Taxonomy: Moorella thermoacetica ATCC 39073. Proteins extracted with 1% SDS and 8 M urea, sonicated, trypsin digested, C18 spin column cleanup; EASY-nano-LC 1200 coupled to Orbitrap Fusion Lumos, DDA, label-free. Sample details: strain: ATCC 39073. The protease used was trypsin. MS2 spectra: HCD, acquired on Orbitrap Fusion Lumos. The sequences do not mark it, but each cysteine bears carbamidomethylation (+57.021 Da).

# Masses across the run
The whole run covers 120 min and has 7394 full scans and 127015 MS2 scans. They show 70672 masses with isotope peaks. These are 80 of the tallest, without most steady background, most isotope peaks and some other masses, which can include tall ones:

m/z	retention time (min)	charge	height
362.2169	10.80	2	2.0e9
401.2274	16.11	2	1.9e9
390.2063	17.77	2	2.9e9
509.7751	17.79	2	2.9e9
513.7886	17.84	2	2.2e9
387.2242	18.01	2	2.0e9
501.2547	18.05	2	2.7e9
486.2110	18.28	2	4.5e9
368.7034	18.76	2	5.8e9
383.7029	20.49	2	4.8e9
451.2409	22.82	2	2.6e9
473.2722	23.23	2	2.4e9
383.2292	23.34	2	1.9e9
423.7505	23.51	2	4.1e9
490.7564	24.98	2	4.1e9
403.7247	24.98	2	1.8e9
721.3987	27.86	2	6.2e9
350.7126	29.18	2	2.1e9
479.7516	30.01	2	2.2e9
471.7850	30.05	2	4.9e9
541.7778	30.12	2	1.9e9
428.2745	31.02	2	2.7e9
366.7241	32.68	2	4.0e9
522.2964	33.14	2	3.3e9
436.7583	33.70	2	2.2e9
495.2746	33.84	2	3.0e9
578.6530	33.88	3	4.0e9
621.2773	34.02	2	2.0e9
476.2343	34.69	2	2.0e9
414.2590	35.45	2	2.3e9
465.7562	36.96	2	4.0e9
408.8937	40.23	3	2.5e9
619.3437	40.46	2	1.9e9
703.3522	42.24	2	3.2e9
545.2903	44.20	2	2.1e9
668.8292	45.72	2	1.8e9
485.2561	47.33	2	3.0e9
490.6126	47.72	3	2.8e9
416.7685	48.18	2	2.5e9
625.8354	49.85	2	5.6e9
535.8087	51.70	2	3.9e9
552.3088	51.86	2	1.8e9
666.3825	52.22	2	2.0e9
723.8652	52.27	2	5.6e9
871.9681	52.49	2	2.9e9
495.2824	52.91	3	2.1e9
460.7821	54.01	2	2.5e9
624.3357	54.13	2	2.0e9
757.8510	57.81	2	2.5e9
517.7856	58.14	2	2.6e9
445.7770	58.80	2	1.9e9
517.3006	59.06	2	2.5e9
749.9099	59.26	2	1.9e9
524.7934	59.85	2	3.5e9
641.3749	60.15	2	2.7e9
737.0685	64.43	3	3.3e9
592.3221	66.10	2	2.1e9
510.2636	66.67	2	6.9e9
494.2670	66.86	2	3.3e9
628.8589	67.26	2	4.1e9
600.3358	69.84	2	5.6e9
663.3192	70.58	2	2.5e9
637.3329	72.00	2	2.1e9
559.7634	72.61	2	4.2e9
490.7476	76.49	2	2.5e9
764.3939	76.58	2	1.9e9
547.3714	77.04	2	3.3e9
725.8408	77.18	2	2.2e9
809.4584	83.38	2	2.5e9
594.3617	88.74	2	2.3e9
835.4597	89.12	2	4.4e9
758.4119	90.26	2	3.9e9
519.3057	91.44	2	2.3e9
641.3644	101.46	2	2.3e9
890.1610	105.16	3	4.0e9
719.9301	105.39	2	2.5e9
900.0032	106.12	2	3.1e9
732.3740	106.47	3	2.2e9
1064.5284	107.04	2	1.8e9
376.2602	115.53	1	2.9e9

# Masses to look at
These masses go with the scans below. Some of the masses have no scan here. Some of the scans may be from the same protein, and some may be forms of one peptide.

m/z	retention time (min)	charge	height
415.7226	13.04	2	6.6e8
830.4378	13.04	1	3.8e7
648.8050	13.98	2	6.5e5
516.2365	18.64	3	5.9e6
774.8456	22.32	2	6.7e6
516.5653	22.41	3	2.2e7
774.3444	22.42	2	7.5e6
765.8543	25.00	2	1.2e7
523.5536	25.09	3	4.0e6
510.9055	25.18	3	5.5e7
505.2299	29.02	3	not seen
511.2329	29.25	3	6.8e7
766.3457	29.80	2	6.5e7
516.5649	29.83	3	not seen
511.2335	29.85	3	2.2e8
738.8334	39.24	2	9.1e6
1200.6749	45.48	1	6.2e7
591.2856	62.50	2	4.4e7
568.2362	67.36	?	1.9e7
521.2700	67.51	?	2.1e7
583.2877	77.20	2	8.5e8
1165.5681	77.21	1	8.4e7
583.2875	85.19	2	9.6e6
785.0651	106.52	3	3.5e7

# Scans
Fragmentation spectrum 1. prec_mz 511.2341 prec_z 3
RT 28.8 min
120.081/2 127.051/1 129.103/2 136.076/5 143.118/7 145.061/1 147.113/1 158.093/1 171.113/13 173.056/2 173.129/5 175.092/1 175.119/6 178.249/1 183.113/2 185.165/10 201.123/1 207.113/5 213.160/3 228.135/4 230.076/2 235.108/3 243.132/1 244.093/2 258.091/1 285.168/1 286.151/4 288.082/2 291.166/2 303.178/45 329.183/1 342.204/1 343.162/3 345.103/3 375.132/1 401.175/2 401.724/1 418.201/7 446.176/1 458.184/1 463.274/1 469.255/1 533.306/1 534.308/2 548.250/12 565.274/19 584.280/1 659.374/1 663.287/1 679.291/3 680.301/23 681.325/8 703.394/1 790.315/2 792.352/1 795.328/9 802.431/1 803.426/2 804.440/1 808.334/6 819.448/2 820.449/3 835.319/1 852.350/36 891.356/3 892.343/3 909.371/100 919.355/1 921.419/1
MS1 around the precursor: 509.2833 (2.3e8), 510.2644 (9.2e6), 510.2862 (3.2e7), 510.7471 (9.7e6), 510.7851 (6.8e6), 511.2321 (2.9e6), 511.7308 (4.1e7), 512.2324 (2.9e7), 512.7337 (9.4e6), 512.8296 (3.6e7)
Fragment annotation:
147.113 y_1 +K
469.255 y_5
584.280 y_6 +N[Deamidated]
681.325 y_7 +P
548.250 y_11²⁺
235.108 b_2 +AY
129.103 y_1-H2O
792.352 y_8-H2O
207.113 a_2
136.076 imm Y
ID: AYMAGDIEPN[Deamidated]GGAHK
Estimated probability: 65%
Alternative assignments: another sequence or form (confidence 35%)
Source protein: Dissimilatory sulfite reductase alpha subunit (Moth_1601, Q2RI32), if the peptide is right

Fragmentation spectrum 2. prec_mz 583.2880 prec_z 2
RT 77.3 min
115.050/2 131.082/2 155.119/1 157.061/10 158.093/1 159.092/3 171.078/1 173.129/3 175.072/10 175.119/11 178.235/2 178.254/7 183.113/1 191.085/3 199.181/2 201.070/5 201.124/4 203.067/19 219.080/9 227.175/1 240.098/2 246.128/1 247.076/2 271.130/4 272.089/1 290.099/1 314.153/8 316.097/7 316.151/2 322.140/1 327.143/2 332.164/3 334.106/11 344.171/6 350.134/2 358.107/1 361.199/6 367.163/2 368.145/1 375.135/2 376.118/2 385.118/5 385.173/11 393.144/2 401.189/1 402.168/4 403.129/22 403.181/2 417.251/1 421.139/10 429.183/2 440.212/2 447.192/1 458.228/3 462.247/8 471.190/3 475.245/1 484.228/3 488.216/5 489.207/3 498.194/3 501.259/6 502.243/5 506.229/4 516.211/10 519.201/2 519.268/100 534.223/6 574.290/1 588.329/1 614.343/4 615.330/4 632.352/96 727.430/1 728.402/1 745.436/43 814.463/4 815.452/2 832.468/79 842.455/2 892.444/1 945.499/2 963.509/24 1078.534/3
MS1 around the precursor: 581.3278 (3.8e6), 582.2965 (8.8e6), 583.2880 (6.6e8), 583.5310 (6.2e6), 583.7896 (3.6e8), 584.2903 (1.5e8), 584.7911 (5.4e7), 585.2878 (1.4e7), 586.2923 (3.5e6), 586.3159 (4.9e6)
Fragment annotation:
175.119 y_1 +R
361.199 y_2 +W
462.247 y_3 +T
519.268 y_4 +G
632.352 y_5 +I
745.436 y_6 +L
832.468 y_7 +S
963.509 y_8 +M
1078.534 y_9 +D
203.067 b_2 +SD
334.106 b_3 +M
421.139 b_4 +S
534.223 b_5 +L
158.093 y_1-NH3
344.171 y_2-NH3
501.259 y_4-H2O
502.243 y_4-NH3
614.343 y_5-H2O
615.330 y_5-NH3
727.430 y_6-H2O
814.463 y_7-H2O
945.499 y_8-H2O
316.097 b_3-H2O
403.129 b_4-H2O
516.211 b_5-H2O
175.072 a_2
393.144 a_4
506.229 a_5
173.129 SL-CO internal
183.113 SL-H2O internal
191.085 MS-CO internal
199.181 LI-CO internal
201.070 MS-H2O internal
201.124 SL internal
219.080 MS internal
227.175 LI internal
247.076 DM internal
314.153 MSL-H2O internal
332.164 MSL internal
447.192 DMSL internal
159.092 imm W
ID: SDMSLIGTWR
Estimated probability: 99%
Source protein: Dissimilatory sulfite reductase alpha subunit (Moth_1601, Q2RI32)

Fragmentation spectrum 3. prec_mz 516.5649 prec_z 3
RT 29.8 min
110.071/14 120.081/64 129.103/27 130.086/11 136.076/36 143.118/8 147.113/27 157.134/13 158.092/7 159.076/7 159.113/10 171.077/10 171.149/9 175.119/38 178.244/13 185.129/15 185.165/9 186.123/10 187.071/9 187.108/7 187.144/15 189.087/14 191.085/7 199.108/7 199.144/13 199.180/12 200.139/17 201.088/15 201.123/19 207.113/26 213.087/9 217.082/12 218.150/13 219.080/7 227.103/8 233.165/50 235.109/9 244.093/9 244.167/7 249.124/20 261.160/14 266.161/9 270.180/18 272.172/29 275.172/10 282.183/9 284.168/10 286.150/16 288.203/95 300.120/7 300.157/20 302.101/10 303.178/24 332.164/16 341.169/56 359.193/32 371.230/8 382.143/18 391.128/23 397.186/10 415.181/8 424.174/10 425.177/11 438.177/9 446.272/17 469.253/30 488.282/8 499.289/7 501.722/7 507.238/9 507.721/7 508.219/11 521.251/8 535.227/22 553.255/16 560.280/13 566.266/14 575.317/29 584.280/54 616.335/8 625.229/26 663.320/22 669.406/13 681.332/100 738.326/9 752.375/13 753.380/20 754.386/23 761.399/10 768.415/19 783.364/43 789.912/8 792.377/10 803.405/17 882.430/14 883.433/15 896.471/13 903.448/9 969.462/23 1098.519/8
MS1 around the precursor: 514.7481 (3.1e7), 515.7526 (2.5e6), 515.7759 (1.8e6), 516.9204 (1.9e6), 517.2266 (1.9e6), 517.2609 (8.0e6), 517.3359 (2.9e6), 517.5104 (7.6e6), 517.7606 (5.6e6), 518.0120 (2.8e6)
Fragment annotation:
147.113 y_1 +K
469.253 y_5
584.280 y_6 +N[Deamidated]
681.332 y_7 +P
341.169 y_7²⁺
235.109 b_2 +AY
382.143 b_3 +M[Oxidation]
625.229 b_6 +AGD
129.103 y_1-H2O
130.086 y_1-NH3
266.161 y_2-H2O
207.113 a_2
244.093 AGD internal
391.128 M[Oxidation]AGD internal
415.181 GDIE internal
535.227 PN[Deamidated]GGAH internal
110.071 imm H
136.076 imm Y
ID: AYM[Oxidation]AGDIEPN[Deamidated]GGAHK
Estimated probability: 99%
Source protein: Dissimilatory sulfite reductase alpha subunit (Moth_1601, Q2RI32)

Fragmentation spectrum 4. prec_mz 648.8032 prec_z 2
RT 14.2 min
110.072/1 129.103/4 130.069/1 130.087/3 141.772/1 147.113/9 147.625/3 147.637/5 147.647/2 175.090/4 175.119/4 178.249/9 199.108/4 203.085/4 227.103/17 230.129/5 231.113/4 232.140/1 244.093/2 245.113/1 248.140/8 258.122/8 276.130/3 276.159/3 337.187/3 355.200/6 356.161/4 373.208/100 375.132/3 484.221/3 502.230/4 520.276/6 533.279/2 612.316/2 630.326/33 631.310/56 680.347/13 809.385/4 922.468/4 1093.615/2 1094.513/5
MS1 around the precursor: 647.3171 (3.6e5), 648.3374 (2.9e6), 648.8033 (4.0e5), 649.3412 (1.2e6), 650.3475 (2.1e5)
Fragment annotation:
147.113 y_1 +K
680.347 y_7
809.385 y_8 +E
922.468 y_9 +I
1094.513 y_11 +GD
203.085 b_2 +MA
375.132 b_4 +GD
129.103 y_1-H2O
130.087 y_1-NH3
175.090 a_2
110.072 imm H
ID: MAGDIEPNGGAHK
Estimated probability: 90%
Source protein: Dissimilatory sulfite reductase alpha subunit (Moth_1601, Q2RI32)

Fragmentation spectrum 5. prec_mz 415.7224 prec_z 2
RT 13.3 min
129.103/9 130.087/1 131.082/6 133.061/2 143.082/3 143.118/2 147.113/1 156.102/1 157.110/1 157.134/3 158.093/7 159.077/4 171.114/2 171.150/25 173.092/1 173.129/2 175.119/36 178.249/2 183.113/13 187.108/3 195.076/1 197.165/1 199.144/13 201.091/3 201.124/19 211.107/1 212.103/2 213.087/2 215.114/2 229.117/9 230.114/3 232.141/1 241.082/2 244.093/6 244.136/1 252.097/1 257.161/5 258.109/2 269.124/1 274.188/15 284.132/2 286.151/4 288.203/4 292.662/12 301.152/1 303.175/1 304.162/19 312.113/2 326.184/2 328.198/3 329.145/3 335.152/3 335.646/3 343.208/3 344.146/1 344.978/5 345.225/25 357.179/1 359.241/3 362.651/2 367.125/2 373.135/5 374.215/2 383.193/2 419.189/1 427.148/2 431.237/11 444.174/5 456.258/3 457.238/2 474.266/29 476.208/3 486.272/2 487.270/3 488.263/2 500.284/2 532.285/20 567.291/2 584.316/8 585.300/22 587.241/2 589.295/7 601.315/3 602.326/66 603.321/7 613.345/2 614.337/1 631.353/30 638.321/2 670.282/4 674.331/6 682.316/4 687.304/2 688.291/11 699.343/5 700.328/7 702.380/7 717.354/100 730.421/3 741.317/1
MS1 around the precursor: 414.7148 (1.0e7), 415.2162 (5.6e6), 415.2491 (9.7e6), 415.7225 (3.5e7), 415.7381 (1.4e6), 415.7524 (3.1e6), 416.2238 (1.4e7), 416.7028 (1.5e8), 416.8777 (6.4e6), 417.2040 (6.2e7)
Fragment annotation:
175.119 y_1 +R
274.188 y_2 +V
345.225 y_3 +A
474.266 y_4 +E
602.326 y_5 +Q
717.354 y_6 +D
229.117 b_2 +ID
357.179 b_3 +Q
157.110 y_1-H2O
158.093 y_1-NH3
257.161 y_2-NH3
328.198 y_3-NH3
456.258 y_4-H2O
457.238 y_4-NH3
584.316 y_5-H2O
585.300 y_5-NH3
292.662 y_5-H2O²⁺
699.343 y_6-H2O
700.328 y_6-NH3
211.107 b_2-H2O
638.321 b_6-H2O
201.124 a_2
143.118 AV-CO internal
171.114 AV internal
230.114 QE-CO internal
244.093 DQ internal
258.109 QE internal
329.145 QEA internal
373.135 DQE internal
444.174 DQEA internal
ID: IDQEAVR
Estimated probability: 95%
Source protein: Dissimilatory sulfite reductase alpha subunit (Moth_1601, Q2RI32)
Another precursor seems to contribute: VVVTGAAGR/2 at m/z 415.25, with b_2 199.144, y_2 232.141, y_4 374.215, y_5 431.237, y_6 532.285, y_7 631.353, y_8 730.421

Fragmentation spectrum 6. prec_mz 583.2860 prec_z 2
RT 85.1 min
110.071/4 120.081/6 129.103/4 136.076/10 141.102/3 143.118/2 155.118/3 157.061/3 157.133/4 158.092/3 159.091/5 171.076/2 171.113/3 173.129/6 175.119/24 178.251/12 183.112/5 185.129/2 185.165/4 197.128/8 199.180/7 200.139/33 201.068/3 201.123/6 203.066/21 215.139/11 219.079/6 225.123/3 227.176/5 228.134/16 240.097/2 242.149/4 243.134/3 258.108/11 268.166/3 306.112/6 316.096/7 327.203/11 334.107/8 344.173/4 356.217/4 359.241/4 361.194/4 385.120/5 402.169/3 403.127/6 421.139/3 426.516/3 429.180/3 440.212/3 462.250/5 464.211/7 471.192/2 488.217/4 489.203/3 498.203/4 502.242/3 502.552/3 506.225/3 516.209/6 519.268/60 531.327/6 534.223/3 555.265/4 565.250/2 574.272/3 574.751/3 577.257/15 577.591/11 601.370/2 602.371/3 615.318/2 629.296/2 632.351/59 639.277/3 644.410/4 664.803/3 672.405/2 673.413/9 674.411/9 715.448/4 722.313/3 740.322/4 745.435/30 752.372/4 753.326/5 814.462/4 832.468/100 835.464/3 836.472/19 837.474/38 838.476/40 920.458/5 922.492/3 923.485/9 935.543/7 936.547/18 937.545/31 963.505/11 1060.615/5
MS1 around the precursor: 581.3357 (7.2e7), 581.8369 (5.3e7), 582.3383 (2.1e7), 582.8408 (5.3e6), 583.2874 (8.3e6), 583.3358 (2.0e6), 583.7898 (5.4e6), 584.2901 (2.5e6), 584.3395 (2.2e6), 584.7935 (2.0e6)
The same precursor as scan 2, but 8 min later. Recurring here: that scan's y_1, y_2, y_3, y_4, y_5, y_6, y_7 and y_8.
Fragment annotation:
175.119 y_1 +R
361.194 y_2 +W
462.250 y_3 +T
519.268 y_4 +G
632.351 y_5 +I
745.435 y_6 +L
832.468 y_7 +S
963.505 y_8 +M
203.066 b_2 +SD
334.107 b_3 +M
421.139 b_4 +S
534.223 b_5 +L
158.092 y_1-NH3
344.173 y_2-NH3
502.242 y_4-NH3
814.462 y_7-H2O
316.096 b_3-H2O
403.127 b_4-H2O
516.209 b_5-H2O
629.296 b_6-H2O
306.112 a_3
506.225 a_5
143.118 IG-CO internal
171.113 IG internal
173.129 SL-CO internal
183.112 SL-H2O internal
199.180 LI-CO internal
201.068 MS-H2O internal
201.123 SL internal
219.079 MS internal
227.176 LI internal
159.091 imm W
ID: SDMSLIGTWR
Estimated probability: 99%
Source protein: Dissimilatory sulfite reductase alpha subunit (Moth_1601, Q2RI32)
Another precursor seems to contribute: IMHLQEPALALTALAR/3 at m/z 583.34, with y_3 359.241, y_5 531.327, y_6 644.410, y_7 715.448, b_6 752.372

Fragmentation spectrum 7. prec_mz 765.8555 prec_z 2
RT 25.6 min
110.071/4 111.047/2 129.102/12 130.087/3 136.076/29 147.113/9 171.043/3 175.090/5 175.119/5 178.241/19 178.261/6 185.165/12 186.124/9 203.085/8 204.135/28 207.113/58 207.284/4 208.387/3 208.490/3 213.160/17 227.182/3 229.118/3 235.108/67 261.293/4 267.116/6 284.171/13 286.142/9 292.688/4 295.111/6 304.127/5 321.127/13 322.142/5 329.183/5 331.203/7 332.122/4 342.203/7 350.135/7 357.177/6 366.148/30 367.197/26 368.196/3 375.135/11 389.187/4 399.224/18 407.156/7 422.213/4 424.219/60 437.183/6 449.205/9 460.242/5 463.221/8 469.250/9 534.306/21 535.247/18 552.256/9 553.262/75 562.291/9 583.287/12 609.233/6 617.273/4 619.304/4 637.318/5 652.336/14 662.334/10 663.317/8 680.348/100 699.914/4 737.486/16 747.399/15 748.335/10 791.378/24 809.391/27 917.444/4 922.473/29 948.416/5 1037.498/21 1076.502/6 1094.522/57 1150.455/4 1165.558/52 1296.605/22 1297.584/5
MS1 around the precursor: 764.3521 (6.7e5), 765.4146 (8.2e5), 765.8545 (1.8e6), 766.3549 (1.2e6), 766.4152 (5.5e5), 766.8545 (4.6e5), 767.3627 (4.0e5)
Compared with scan 4, this peptide measures about 234.10 Da heavier. Recurring here: scan 4's y_1, y_7, y_8, y_9 and y_11. Moved by the same mass: that scan's b_2 to 437.183 (b_4 here), b_4 to 609.233 (b_6 here).
Fragment annotation:
147.113 y_1 +K
284.171 y_2 +H
469.250 y_5 +GGA
583.287 y_6 +N
680.348 y_7 +P
809.391 y_8 +E
922.473 y_9 +I
1037.498 y_10 +D
1094.522 y_11 +G
1165.558 y_12 +A
1296.605 y_13 +M
235.108 b_2 +AY
366.148 b_3 +M
437.183 b_4 +A
609.233 b_6 +GD
948.416 b_9 +IEP
129.102 y_1-H2O
130.087 y_1-NH3
663.317 y_7-NH3
791.378 y_8-H2O
1076.502 y_11-H2O
207.113 a_2
175.090 MA-CO internal
203.085 MA internal
229.118 DI internal
267.116 YM-CO internal
286.142 GDI internal
295.111 YM internal
357.177 AGDI internal
375.135 MAGD internal
110.071 imm H
136.076 imm Y
ID: AYMAGDIEPNGGAHK
Estimated probability: 99%
Source protein: Dissimilatory sulfite reductase alpha subunit (Moth_1601, Q2RI32)

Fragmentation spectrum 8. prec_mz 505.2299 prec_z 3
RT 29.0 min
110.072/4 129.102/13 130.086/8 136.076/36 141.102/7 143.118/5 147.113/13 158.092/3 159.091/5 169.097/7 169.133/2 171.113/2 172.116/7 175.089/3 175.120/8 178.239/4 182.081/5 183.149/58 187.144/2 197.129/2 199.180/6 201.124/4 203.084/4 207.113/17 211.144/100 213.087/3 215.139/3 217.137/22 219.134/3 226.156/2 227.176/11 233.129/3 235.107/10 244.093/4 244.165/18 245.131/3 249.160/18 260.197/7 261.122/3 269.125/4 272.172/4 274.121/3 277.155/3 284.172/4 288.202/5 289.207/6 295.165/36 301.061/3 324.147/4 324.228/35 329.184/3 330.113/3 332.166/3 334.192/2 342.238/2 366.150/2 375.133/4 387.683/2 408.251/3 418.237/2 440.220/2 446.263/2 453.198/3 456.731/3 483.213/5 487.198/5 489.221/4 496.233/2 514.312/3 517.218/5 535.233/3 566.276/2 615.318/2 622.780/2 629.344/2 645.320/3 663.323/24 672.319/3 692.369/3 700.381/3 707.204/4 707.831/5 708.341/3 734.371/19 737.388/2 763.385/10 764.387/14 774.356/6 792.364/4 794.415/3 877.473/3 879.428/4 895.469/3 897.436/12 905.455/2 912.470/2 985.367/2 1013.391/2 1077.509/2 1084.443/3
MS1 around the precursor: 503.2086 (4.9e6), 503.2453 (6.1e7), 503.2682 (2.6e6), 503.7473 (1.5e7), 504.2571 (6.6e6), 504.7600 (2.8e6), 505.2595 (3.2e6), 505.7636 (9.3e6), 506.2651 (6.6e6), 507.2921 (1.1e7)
Compared with scan 7, the neutral mass is about 17.03 Da lighter. Recurring here: scan 7's b_2, b_3, y_1 and y_2. Moved by the same mass: that scan's y_7 to 663.323, y_8 to 792.364, y_9 to 905.455, y_11 to 1077.509.
Fragment annotation:
147.113 y_1 +K
284.172 y_2 +H
566.276 y_6
663.323 y_7 +P
332.166 y_7²⁺
792.364 y_8 +E
905.455 y_9 +I
1077.509 y_11 +GD
235.107 b_2 +AY
366.150 b_3 +M
129.102 y_1-H2O
130.086 y_1-NH3
774.356 y_8-H2O
387.683 y_8-H2O²⁺
1084.443 b_11-H2O
207.113 a_2
110.072 imm H
136.076 imm Y
ID: AYMAGDIEPN[Ammonia-loss]GGAHK
Estimated probability: 70%
Alternative assignments: another sequence or form (confidence 30%)
Source protein: Dissimilatory sulfite reductase alpha subunit (Moth_1601, Q2RI32), if the peptide is right

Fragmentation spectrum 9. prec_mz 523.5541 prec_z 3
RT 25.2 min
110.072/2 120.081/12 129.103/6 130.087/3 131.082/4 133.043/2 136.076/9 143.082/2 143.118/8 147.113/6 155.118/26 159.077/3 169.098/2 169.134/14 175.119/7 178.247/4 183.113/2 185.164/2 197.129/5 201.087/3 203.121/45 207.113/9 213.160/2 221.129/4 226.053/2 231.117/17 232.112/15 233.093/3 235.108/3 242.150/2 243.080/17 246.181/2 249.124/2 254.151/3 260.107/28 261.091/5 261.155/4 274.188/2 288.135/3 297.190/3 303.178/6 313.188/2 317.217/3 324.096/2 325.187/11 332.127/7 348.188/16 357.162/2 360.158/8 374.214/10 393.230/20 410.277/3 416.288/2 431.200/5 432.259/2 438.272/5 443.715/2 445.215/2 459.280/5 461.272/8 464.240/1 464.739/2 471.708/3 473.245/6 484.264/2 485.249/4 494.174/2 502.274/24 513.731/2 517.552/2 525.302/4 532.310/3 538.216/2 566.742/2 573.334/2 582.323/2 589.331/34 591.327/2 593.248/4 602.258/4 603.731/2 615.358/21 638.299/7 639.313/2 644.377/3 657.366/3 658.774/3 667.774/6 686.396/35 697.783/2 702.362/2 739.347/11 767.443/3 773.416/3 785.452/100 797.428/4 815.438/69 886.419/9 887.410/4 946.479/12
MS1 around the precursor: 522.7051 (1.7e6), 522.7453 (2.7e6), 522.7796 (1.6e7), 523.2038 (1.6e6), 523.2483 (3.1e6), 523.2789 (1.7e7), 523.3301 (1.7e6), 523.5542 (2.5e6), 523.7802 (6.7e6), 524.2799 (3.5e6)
Fragment annotation: no ion series assigned
ID: unassigned

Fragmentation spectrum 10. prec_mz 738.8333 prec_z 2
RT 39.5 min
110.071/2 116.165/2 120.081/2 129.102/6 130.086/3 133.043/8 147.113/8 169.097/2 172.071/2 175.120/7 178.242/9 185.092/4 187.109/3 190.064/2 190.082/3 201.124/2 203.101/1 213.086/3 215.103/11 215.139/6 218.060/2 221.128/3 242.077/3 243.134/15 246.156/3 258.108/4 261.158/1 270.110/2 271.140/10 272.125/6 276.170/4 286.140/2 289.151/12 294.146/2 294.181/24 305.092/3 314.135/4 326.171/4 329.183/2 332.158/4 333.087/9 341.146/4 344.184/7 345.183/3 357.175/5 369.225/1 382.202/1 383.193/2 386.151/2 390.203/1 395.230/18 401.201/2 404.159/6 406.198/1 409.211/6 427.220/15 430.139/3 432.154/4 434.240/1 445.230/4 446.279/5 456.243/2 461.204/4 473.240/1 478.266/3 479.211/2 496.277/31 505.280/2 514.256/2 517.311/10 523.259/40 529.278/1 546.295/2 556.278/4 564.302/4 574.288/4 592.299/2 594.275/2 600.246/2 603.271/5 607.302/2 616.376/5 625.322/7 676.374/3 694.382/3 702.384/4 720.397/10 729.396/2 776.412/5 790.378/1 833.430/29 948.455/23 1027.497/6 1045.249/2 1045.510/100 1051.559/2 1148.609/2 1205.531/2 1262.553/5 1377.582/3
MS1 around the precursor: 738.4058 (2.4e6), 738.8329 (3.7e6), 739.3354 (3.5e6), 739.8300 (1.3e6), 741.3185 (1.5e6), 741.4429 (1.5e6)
Fragment annotation:
175.120 y_1 +R
246.156 y_2 +A
446.279 y_4 +SI
517.311 y_5 +A
616.376 y_6 +V
776.412 y_7 +C
833.430 y_8 +G
948.455 y_9 +N[Deamidated]
1045.510 y_10 +P
523.259 y_10²⁺
1205.531 y_11 +C
603.271 y_11²⁺
1262.553 y_12 +G
1377.582 y_13 +D
215.103 b_2 +VD
272.125 b_3 +G
432.154 b_4 +C
1027.497 y_10-H2O
514.256 y_10-H2O²⁺
594.275 y_11-H2O²⁺
187.109 a_2
404.159 a_4
185.092 PN[Deamidated]-CO internal
190.064 GC-CO internal
201.124 SI internal
213.086 PN[Deamidated] internal
218.060 GC internal
270.110 PN[Deamidated]G internal
333.087 DGC internal
430.139 DGCP internal
600.246 PN[Deamidated]GCVA internal
133.043 imm C(cam)
ID: VDGCPN[Deamidated]GCVASIAR
Estimated probability: 99%
Source protein: Dissimilatory sulfite reductase alpha subunit (Moth_1601, Q2RI32)

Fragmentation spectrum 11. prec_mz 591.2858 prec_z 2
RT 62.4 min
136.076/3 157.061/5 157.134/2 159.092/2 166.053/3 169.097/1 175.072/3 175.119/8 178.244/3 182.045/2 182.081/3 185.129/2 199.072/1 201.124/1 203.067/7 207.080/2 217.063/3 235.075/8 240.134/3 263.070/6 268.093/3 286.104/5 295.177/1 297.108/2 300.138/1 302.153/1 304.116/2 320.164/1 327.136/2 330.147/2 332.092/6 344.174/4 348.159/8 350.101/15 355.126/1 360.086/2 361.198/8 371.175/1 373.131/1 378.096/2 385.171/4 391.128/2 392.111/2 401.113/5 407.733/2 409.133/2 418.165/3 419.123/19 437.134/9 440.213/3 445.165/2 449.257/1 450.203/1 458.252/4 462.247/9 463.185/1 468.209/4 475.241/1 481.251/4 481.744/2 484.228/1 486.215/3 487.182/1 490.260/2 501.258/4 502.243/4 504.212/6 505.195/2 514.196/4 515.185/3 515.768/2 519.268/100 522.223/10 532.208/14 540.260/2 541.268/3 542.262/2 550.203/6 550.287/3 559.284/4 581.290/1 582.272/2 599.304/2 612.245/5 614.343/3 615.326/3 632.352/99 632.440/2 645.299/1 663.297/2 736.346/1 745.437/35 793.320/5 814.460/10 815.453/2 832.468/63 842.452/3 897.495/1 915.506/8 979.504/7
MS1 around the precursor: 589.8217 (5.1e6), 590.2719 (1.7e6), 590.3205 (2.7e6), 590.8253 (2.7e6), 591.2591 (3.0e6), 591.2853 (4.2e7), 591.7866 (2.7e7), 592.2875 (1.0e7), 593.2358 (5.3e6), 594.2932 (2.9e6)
Against scan 2, this peptide measures about 16.00 Da heavier. Recurring here: scan 2's b_2, y_1, y_2, y_3, y_4, y_5, y_6 and y_7. Shifted by that mass: scan 2's b_3 to 350.101, b_4 to 437.134, y_8 to 979.504.
Fragment annotation:
175.119 y_1 +R
361.198 y_2 +W
462.247 y_3 +T
519.268 y_4 +G
632.352 y_5 +I
745.437 y_6 +L
832.468 y_7 +S
979.504 y_8 +M[Oxidation]
490.260 y_8²⁺
203.067 b_2 +SD
350.101 b_3 +M[Oxidation]
437.134 b_4 +S
663.297 b_6 +LI
344.174 y_2-NH3
501.258 y_4-H2O
502.243 y_4-NH3
614.343 y_5-H2O
615.326 y_5-NH3
814.460 y_7-H2O
407.733 y_7-H2O²⁺
915.506 y_8-CH4SO
481.251 y_8-H2O²⁺
481.744 y_8-NH3²⁺
286.104 b_3-CH4SO
332.092 b_3-H2O
419.123 b_4-H2O
532.208 b_5-H2O
599.304 b_6-CH4SO
175.072 a_2
559.284 prec-CH4SO²⁺
201.124 SL internal
207.080 M[Oxidation]S-CO internal
217.063 M[Oxidation]S-H2O internal
235.075 M[Oxidation]S internal
263.070 DM[Oxidation] internal
330.147 M[Oxidation]SL-H2O internal
348.159 M[Oxidation]SL internal
463.185 DM[Oxidation]SL internal
159.092 imm W
ID: SDM[Oxidation]SLIGTWR
Estimated probability: 99%
Source protein: Dissimilatory sulfite reductase alpha subunit (Moth_1601, Q2RI32)

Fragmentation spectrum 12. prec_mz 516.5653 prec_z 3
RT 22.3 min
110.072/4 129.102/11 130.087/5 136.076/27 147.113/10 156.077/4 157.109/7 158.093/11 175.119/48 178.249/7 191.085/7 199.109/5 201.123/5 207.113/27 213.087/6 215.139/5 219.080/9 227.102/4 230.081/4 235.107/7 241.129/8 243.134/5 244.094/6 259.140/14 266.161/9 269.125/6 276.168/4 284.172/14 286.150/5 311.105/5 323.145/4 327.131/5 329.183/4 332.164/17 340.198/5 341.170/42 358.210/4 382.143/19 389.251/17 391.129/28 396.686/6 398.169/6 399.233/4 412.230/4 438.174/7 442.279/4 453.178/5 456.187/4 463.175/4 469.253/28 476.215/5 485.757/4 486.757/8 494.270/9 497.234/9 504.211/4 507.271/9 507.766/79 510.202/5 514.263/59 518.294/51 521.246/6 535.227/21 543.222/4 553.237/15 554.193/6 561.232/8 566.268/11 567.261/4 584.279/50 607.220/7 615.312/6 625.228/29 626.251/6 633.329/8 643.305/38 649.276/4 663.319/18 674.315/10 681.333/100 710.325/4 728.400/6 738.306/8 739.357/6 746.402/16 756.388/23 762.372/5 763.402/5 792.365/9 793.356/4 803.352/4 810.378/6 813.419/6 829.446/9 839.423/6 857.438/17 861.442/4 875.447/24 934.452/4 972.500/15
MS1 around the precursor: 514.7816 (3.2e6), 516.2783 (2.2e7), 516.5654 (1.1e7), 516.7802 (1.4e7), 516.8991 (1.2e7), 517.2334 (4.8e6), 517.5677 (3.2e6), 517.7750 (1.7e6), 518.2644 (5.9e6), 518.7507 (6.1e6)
The same precursor as scan 3, but 8 min earlier. Recurring here: that scan's b_2, b_3, b_6, y_1, y_5, y_6, y_7 and y_7²⁺.
Fragment annotation:
147.113 y_1 +K
284.172 y_2 +H
412.230 y_4 +GA
469.253 y_5 +G
584.279 y_6 +N[Deamidated]
681.333 y_7 +P
341.170 y_7²⁺
810.378 y_8 +E
235.107 b_2 +AY
382.143 b_3 +M[Oxidation]
453.178 b_4 +A
510.202 b_5 +G
625.228 b_6 +D
738.306 b_7 +I
129.102 y_1-H2O
130.087 y_1-NH3
266.161 y_2-H2O
792.365 y_8-H2O
793.356 y_8-NH3
396.686 y_8-H2O²⁺
561.232 b_6-CH4SO
607.220 b_6-H2O
674.315 b_7-CH4SO
803.352 b_8-CH4SO
207.113 a_2
244.094 AGD internal
323.145 GGAH internal
327.131 PN[Deamidated]GG internal
391.129 M[Oxidation]AGD internal
398.169 PN[Deamidated]GGA internal
535.227 PN[Deamidated]GGAH internal
110.072 imm H
136.076 imm Y
ID: AYM[Oxidation]AGDIEPN[Deamidated]GGAHK
Estimated probability: 99%
Source protein: Dissimilatory sulfite reductase alpha subunit (Moth_1601, Q2RI32)

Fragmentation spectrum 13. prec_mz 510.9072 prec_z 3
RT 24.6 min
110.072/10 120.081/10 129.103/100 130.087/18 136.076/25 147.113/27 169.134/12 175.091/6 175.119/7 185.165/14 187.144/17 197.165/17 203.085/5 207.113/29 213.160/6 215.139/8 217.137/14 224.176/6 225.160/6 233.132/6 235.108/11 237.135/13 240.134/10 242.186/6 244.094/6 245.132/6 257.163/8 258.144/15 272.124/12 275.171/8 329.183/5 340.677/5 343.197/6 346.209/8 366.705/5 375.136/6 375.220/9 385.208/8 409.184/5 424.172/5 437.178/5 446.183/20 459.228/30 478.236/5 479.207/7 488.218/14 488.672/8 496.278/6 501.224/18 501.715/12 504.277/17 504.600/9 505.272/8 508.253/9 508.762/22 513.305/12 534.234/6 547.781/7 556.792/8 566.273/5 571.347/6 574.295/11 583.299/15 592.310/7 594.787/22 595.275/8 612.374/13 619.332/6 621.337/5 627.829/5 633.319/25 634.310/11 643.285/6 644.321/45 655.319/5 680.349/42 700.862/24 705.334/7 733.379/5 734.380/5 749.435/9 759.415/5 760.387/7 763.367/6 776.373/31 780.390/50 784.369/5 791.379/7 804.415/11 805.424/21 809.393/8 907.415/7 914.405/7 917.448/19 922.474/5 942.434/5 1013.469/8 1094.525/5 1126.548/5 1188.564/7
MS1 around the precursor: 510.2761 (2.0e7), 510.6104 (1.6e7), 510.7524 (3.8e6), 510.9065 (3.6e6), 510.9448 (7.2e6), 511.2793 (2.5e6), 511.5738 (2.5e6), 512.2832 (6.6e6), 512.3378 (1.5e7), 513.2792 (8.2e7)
The same neutral mass as scan 7, in a different charge state. Recurring here: scan 7's b_2, y_1, y_6, y_7, y_8, y_9 and y_11.
Fragment annotation:
147.113 y_1 +K
583.299 y_6
680.349 y_7 +P
340.677 y_7²⁺
809.393 y_8 +E
922.474 y_9 +I
1094.525 y_11 +GD
235.108 b_2 +AY
129.103 y_1-H2O
130.087 y_1-NH3
566.273 y_6-NH3
791.379 y_8-H2O
207.113 a_2
110.072 imm H
136.076 imm Y
ID: AYMAGDIEPNGGAHK
Estimated probability: 99%
Source protein: Dissimilatory sulfite reductase alpha subunit (Moth_1601, Q2RI32)
Another precursor seems to contribute: KLVGDVHFESAAQK/3 at m/z 510.28, with b_2 242.186, y_2 275.171, y_3 346.209, y_5 504.277, b_5 513.305, b_6 612.374, y_6 633.319, b_7 749.435, y_7 780.390, y_8 917.448, y_11 1188.564

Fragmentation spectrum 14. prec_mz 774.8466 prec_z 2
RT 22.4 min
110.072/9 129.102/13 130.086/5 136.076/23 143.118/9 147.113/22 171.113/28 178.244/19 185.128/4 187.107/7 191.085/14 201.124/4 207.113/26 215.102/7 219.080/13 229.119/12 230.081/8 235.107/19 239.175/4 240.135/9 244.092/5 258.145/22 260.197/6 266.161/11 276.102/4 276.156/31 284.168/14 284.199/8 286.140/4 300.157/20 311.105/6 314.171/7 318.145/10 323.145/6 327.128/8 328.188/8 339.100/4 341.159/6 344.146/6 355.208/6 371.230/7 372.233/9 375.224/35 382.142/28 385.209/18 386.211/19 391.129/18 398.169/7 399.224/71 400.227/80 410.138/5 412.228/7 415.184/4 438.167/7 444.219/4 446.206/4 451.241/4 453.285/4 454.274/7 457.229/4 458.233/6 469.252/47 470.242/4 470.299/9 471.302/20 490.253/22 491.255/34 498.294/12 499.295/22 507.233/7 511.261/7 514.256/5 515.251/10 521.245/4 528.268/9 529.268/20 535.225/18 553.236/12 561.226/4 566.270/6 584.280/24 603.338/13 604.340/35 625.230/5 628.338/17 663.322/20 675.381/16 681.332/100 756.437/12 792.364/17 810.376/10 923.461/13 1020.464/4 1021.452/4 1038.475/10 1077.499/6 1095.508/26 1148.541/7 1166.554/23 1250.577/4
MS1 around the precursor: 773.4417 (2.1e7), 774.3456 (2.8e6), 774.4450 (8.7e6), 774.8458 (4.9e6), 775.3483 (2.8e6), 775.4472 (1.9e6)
Fragment annotation:
147.113 y_1 +K
284.168 y_2 +H
355.208 y_3 +A
412.228 y_4 +G
469.252 y_5 +G
584.280 y_6 +N[Deamidated]
681.332 y_7 +P
810.376 y_8 +E
923.461 y_9 +I
1038.475 y_10 +D
1095.508 y_11 +G
1166.554 y_12 +A
235.107 b_2 +AY
382.142 b_3 +M[Oxidation]
625.230 b_6 +AGD
129.102 y_1-H2O
130.086 y_1-NH3
266.161 y_2-H2O
792.364 y_8-H2O
1020.464 y_10-H2O
1021.452 y_10-NH3
1077.499 y_11-H2O
1148.541 y_12-H2O
318.145 b_3-CH4SO
446.206 b_5-CH4SO
207.113 a_2
244.092 AGD internal
276.102 M[Oxidation]AG internal
286.140 GDI internal
323.145 GGAH internal
327.128 PN[Deamidated]GG internal
391.129 M[Oxidation]AGD internal
398.169 PN[Deamidated]GGA internal
415.184 GDIE internal
535.225 PN[Deamidated]GGAH internal
110.072 imm H
136.076 imm Y
ID: AYM[Oxidation]AGDIEPN[Deamidated]GGAHK with an M+1 precursor
Estimated probability: 90%
Source protein: Dissimilatory sulfite reductase alpha subunit (Moth_1601, Q2RI32)

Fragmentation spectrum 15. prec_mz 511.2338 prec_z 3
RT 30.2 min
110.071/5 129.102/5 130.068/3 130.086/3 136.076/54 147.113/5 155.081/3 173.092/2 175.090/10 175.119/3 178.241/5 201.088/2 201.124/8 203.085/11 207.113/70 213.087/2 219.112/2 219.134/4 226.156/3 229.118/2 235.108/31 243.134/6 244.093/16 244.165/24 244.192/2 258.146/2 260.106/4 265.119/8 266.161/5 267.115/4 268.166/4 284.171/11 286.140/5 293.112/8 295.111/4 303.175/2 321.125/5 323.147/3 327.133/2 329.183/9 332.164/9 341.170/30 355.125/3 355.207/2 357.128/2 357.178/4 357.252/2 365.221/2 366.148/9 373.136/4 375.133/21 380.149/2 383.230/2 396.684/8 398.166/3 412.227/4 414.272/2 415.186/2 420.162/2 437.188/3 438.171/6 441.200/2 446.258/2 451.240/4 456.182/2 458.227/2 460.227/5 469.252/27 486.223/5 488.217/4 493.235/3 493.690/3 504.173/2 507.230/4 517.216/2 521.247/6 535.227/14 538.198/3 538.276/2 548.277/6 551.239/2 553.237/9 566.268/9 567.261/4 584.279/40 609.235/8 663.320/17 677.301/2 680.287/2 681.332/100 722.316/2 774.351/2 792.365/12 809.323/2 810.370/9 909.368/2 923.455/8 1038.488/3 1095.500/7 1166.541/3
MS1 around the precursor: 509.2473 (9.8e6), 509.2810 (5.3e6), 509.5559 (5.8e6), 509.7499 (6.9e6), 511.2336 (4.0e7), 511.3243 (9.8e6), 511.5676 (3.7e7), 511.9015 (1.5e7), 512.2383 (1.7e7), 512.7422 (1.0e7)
Against scan 13, the neutral mass is about 0.98 Da heavier. Shared peaks include scan 13's b_2 and y_1. Moved by the same mass, divided by the ion's charge: that scan's y_6 to 584.279, y_7 to 681.332, y_7²⁺ to 341.170, y_8 to 810.370, y_9 to 923.455.
Fragment annotation:
147.113 y_1 +K
284.171 y_2 +H
355.207 y_3 +A
412.227 y_4 +G
469.252 y_5 +G
584.279 y_6 +N[Deamidated]
681.332 y_7 +P
341.170 y_7²⁺
810.370 y_8 +E
923.455 y_9 +I
1038.488 y_10 +D
1095.500 y_11 +G
1166.541 y_12 +A
235.108 b_2 +AY
366.148 b_3 +M
437.188 b_4 +A
609.235 b_6 +GD
722.316 b_7 +I
129.102 y_1-H2O
130.086 y_1-NH3
266.161 y_2-H2O
567.261 y_6-NH3
792.365 y_8-H2O
396.684 y_8-H2O²⁺
207.113 a_2
175.090 MA-CO internal
201.124 DI-CO internal
203.085 MA internal
213.087 PN[Deamidated] internal
229.118 DI internal
243.134 IE internal
244.093 AGD internal
260.106 MAG internal
267.115 YM-CO internal
286.140 GDI internal
295.111 YM internal
323.147 GGAH internal
357.178 AGDI internal
375.133 MAGD internal
398.166 PN[Deamidated]GGA internal
535.227 PN[Deamidated]GGAH internal
110.071 imm H
136.076 imm Y
ID: AYMAGDIEPN[Deamidated]GGAHK
Estimated probability: 99%
Source protein: Dissimilatory sulfite reductase alpha subunit (Moth_1601, Q2RI32)

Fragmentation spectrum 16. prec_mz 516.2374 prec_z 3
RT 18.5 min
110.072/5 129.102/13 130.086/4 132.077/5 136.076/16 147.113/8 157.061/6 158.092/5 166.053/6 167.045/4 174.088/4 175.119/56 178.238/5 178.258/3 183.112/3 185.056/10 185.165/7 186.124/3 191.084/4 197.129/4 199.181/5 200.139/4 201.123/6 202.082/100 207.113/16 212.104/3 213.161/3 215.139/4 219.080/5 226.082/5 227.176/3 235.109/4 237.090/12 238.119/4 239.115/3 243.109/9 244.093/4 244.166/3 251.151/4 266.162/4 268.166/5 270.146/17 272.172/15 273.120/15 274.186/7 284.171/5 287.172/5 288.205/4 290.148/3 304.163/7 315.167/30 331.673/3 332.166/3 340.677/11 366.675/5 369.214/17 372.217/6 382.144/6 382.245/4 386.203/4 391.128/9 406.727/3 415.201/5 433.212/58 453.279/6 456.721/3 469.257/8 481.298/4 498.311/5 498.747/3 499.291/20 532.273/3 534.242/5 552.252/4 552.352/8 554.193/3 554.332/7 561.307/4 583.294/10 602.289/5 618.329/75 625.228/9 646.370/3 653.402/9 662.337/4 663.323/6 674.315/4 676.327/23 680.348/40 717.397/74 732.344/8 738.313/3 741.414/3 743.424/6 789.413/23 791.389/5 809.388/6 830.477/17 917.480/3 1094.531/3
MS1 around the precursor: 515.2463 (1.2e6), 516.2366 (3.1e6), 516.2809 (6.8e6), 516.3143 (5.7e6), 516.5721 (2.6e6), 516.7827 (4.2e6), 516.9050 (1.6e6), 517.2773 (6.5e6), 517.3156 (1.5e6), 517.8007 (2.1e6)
Relative to scan 3, the neutral mass is about 0.98 Da lighter. The peaks in common include that scan's b_2, b_3, b_6, y_1 and y_5. Moved by the same mass, divided by the ion's charge: scan 3's y_6 to 583.294, y_7 to 680.348, y_7²⁺ to 340.677.
Fragment annotation:
147.113 y_1 +K
284.171 y_2 +H
469.257 y_5 +GGA
583.294 y_6 +N
680.348 y_7 +P
340.677 y_7²⁺
809.388 y_8 +E
1094.531 y_11 +GDI
235.109 b_2 +AY
382.144 b_3 +M[Oxidation]
625.228 b_6 +AGD
738.313 b_7 +I
129.102 y_1-H2O
130.086 y_1-NH3
266.162 y_2-H2O
663.323 y_7-NH3
332.166 y_7-NH3²⁺
791.389 y_8-H2O
674.315 b_7-CH4SO
207.113 a_2
110.072 imm H
136.076 imm Y
ID: AYM[Oxidation]AGDIEPNGGAHK
Estimated probability: 99%
Source protein: Dissimilatory sulfite reductase alpha subunit (Moth_1601, Q2RI32)

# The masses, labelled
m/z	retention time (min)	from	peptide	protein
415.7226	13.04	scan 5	IDQEAVR	Dissimilatory sulfite reductase alpha subunit (Q2RI32)
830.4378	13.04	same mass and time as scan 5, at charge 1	IDQEAVR	Dissimilatory sulfite reductase alpha subunit (Q2RI32)
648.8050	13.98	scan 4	MAGDIEPNGGAHK	Dissimilatory sulfite reductase alpha subunit (Q2RI32)
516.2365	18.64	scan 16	AYM[Oxidation]AGDIEPNGGAHK	Dissimilatory sulfite reductase alpha subunit (Q2RI32)
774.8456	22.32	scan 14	AYM[Oxidation]AGDIEPN[Deamidated]GGAHK with an M+1 precursor	Dissimilatory sulfite reductase alpha subunit (Q2RI32)
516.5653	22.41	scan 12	AYM[Oxidation]AGDIEPN[Deamidated]GGAHK	Dissimilatory sulfite reductase alpha subunit (Q2RI32)
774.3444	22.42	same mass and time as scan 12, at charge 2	AYM[Oxidation]AGDIEPN[Deamidated]GGAHK	Dissimilatory sulfite reductase alpha subunit (Q2RI32)
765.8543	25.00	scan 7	AYMAGDIEPNGGAHK	Dissimilatory sulfite reductase alpha subunit (Q2RI32)
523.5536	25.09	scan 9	unknown	-
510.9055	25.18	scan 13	AYMAGDIEPNGGAHK	Dissimilatory sulfite reductase alpha subunit (Q2RI32)
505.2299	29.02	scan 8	AYMAGDIEPN[Ammonia-loss]GGAHK (uncertain)	Dissimilatory sulfite reductase alpha subunit (Q2RI32), if the peptide is right
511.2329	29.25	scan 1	AYMAGDIEPN[Deamidated]GGAHK (uncertain)	Dissimilatory sulfite reductase alpha subunit (Q2RI32), if the peptide is right
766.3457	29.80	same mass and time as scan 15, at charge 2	AYMAGDIEPN[Deamidated]GGAHK	Dissimilatory sulfite reductase alpha subunit (Q2RI32)
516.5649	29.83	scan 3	AYM[Oxidation]AGDIEPN[Deamidated]GGAHK	Dissimilatory sulfite reductase alpha subunit (Q2RI32)
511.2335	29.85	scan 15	AYMAGDIEPN[Deamidated]GGAHK	Dissimilatory sulfite reductase alpha subunit (Q2RI32)
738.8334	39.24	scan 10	VDGCPN[Deamidated]GCVASIAR	Dissimilatory sulfite reductase alpha subunit (Q2RI32)
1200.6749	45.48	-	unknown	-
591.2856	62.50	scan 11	SDM[Oxidation]SLIGTWR	Dissimilatory sulfite reductase alpha subunit (Q2RI32)
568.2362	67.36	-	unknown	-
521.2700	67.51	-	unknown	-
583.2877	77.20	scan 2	SDMSLIGTWR	Dissimilatory sulfite reductase alpha subunit (Q2RI32)
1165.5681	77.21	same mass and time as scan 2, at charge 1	SDMSLIGTWR	Dissimilatory sulfite reductase alpha subunit (Q2RI32)
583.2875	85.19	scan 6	SDMSLIGTWR	Dissimilatory sulfite reductase alpha subunit (Q2RI32)
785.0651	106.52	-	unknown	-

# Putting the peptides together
- Scans 2, 3, 4, 5, 6, 7, 10, 11, 12, 13, 14, 15 and 16: 5 peptides of Dissimilatory sulfite reductase alpha subunit (Moth_1601, Q2RI32). These scans cover residues 253-276 and 281-302 of its 472 residues. Scans 1 and 8 may belong here too.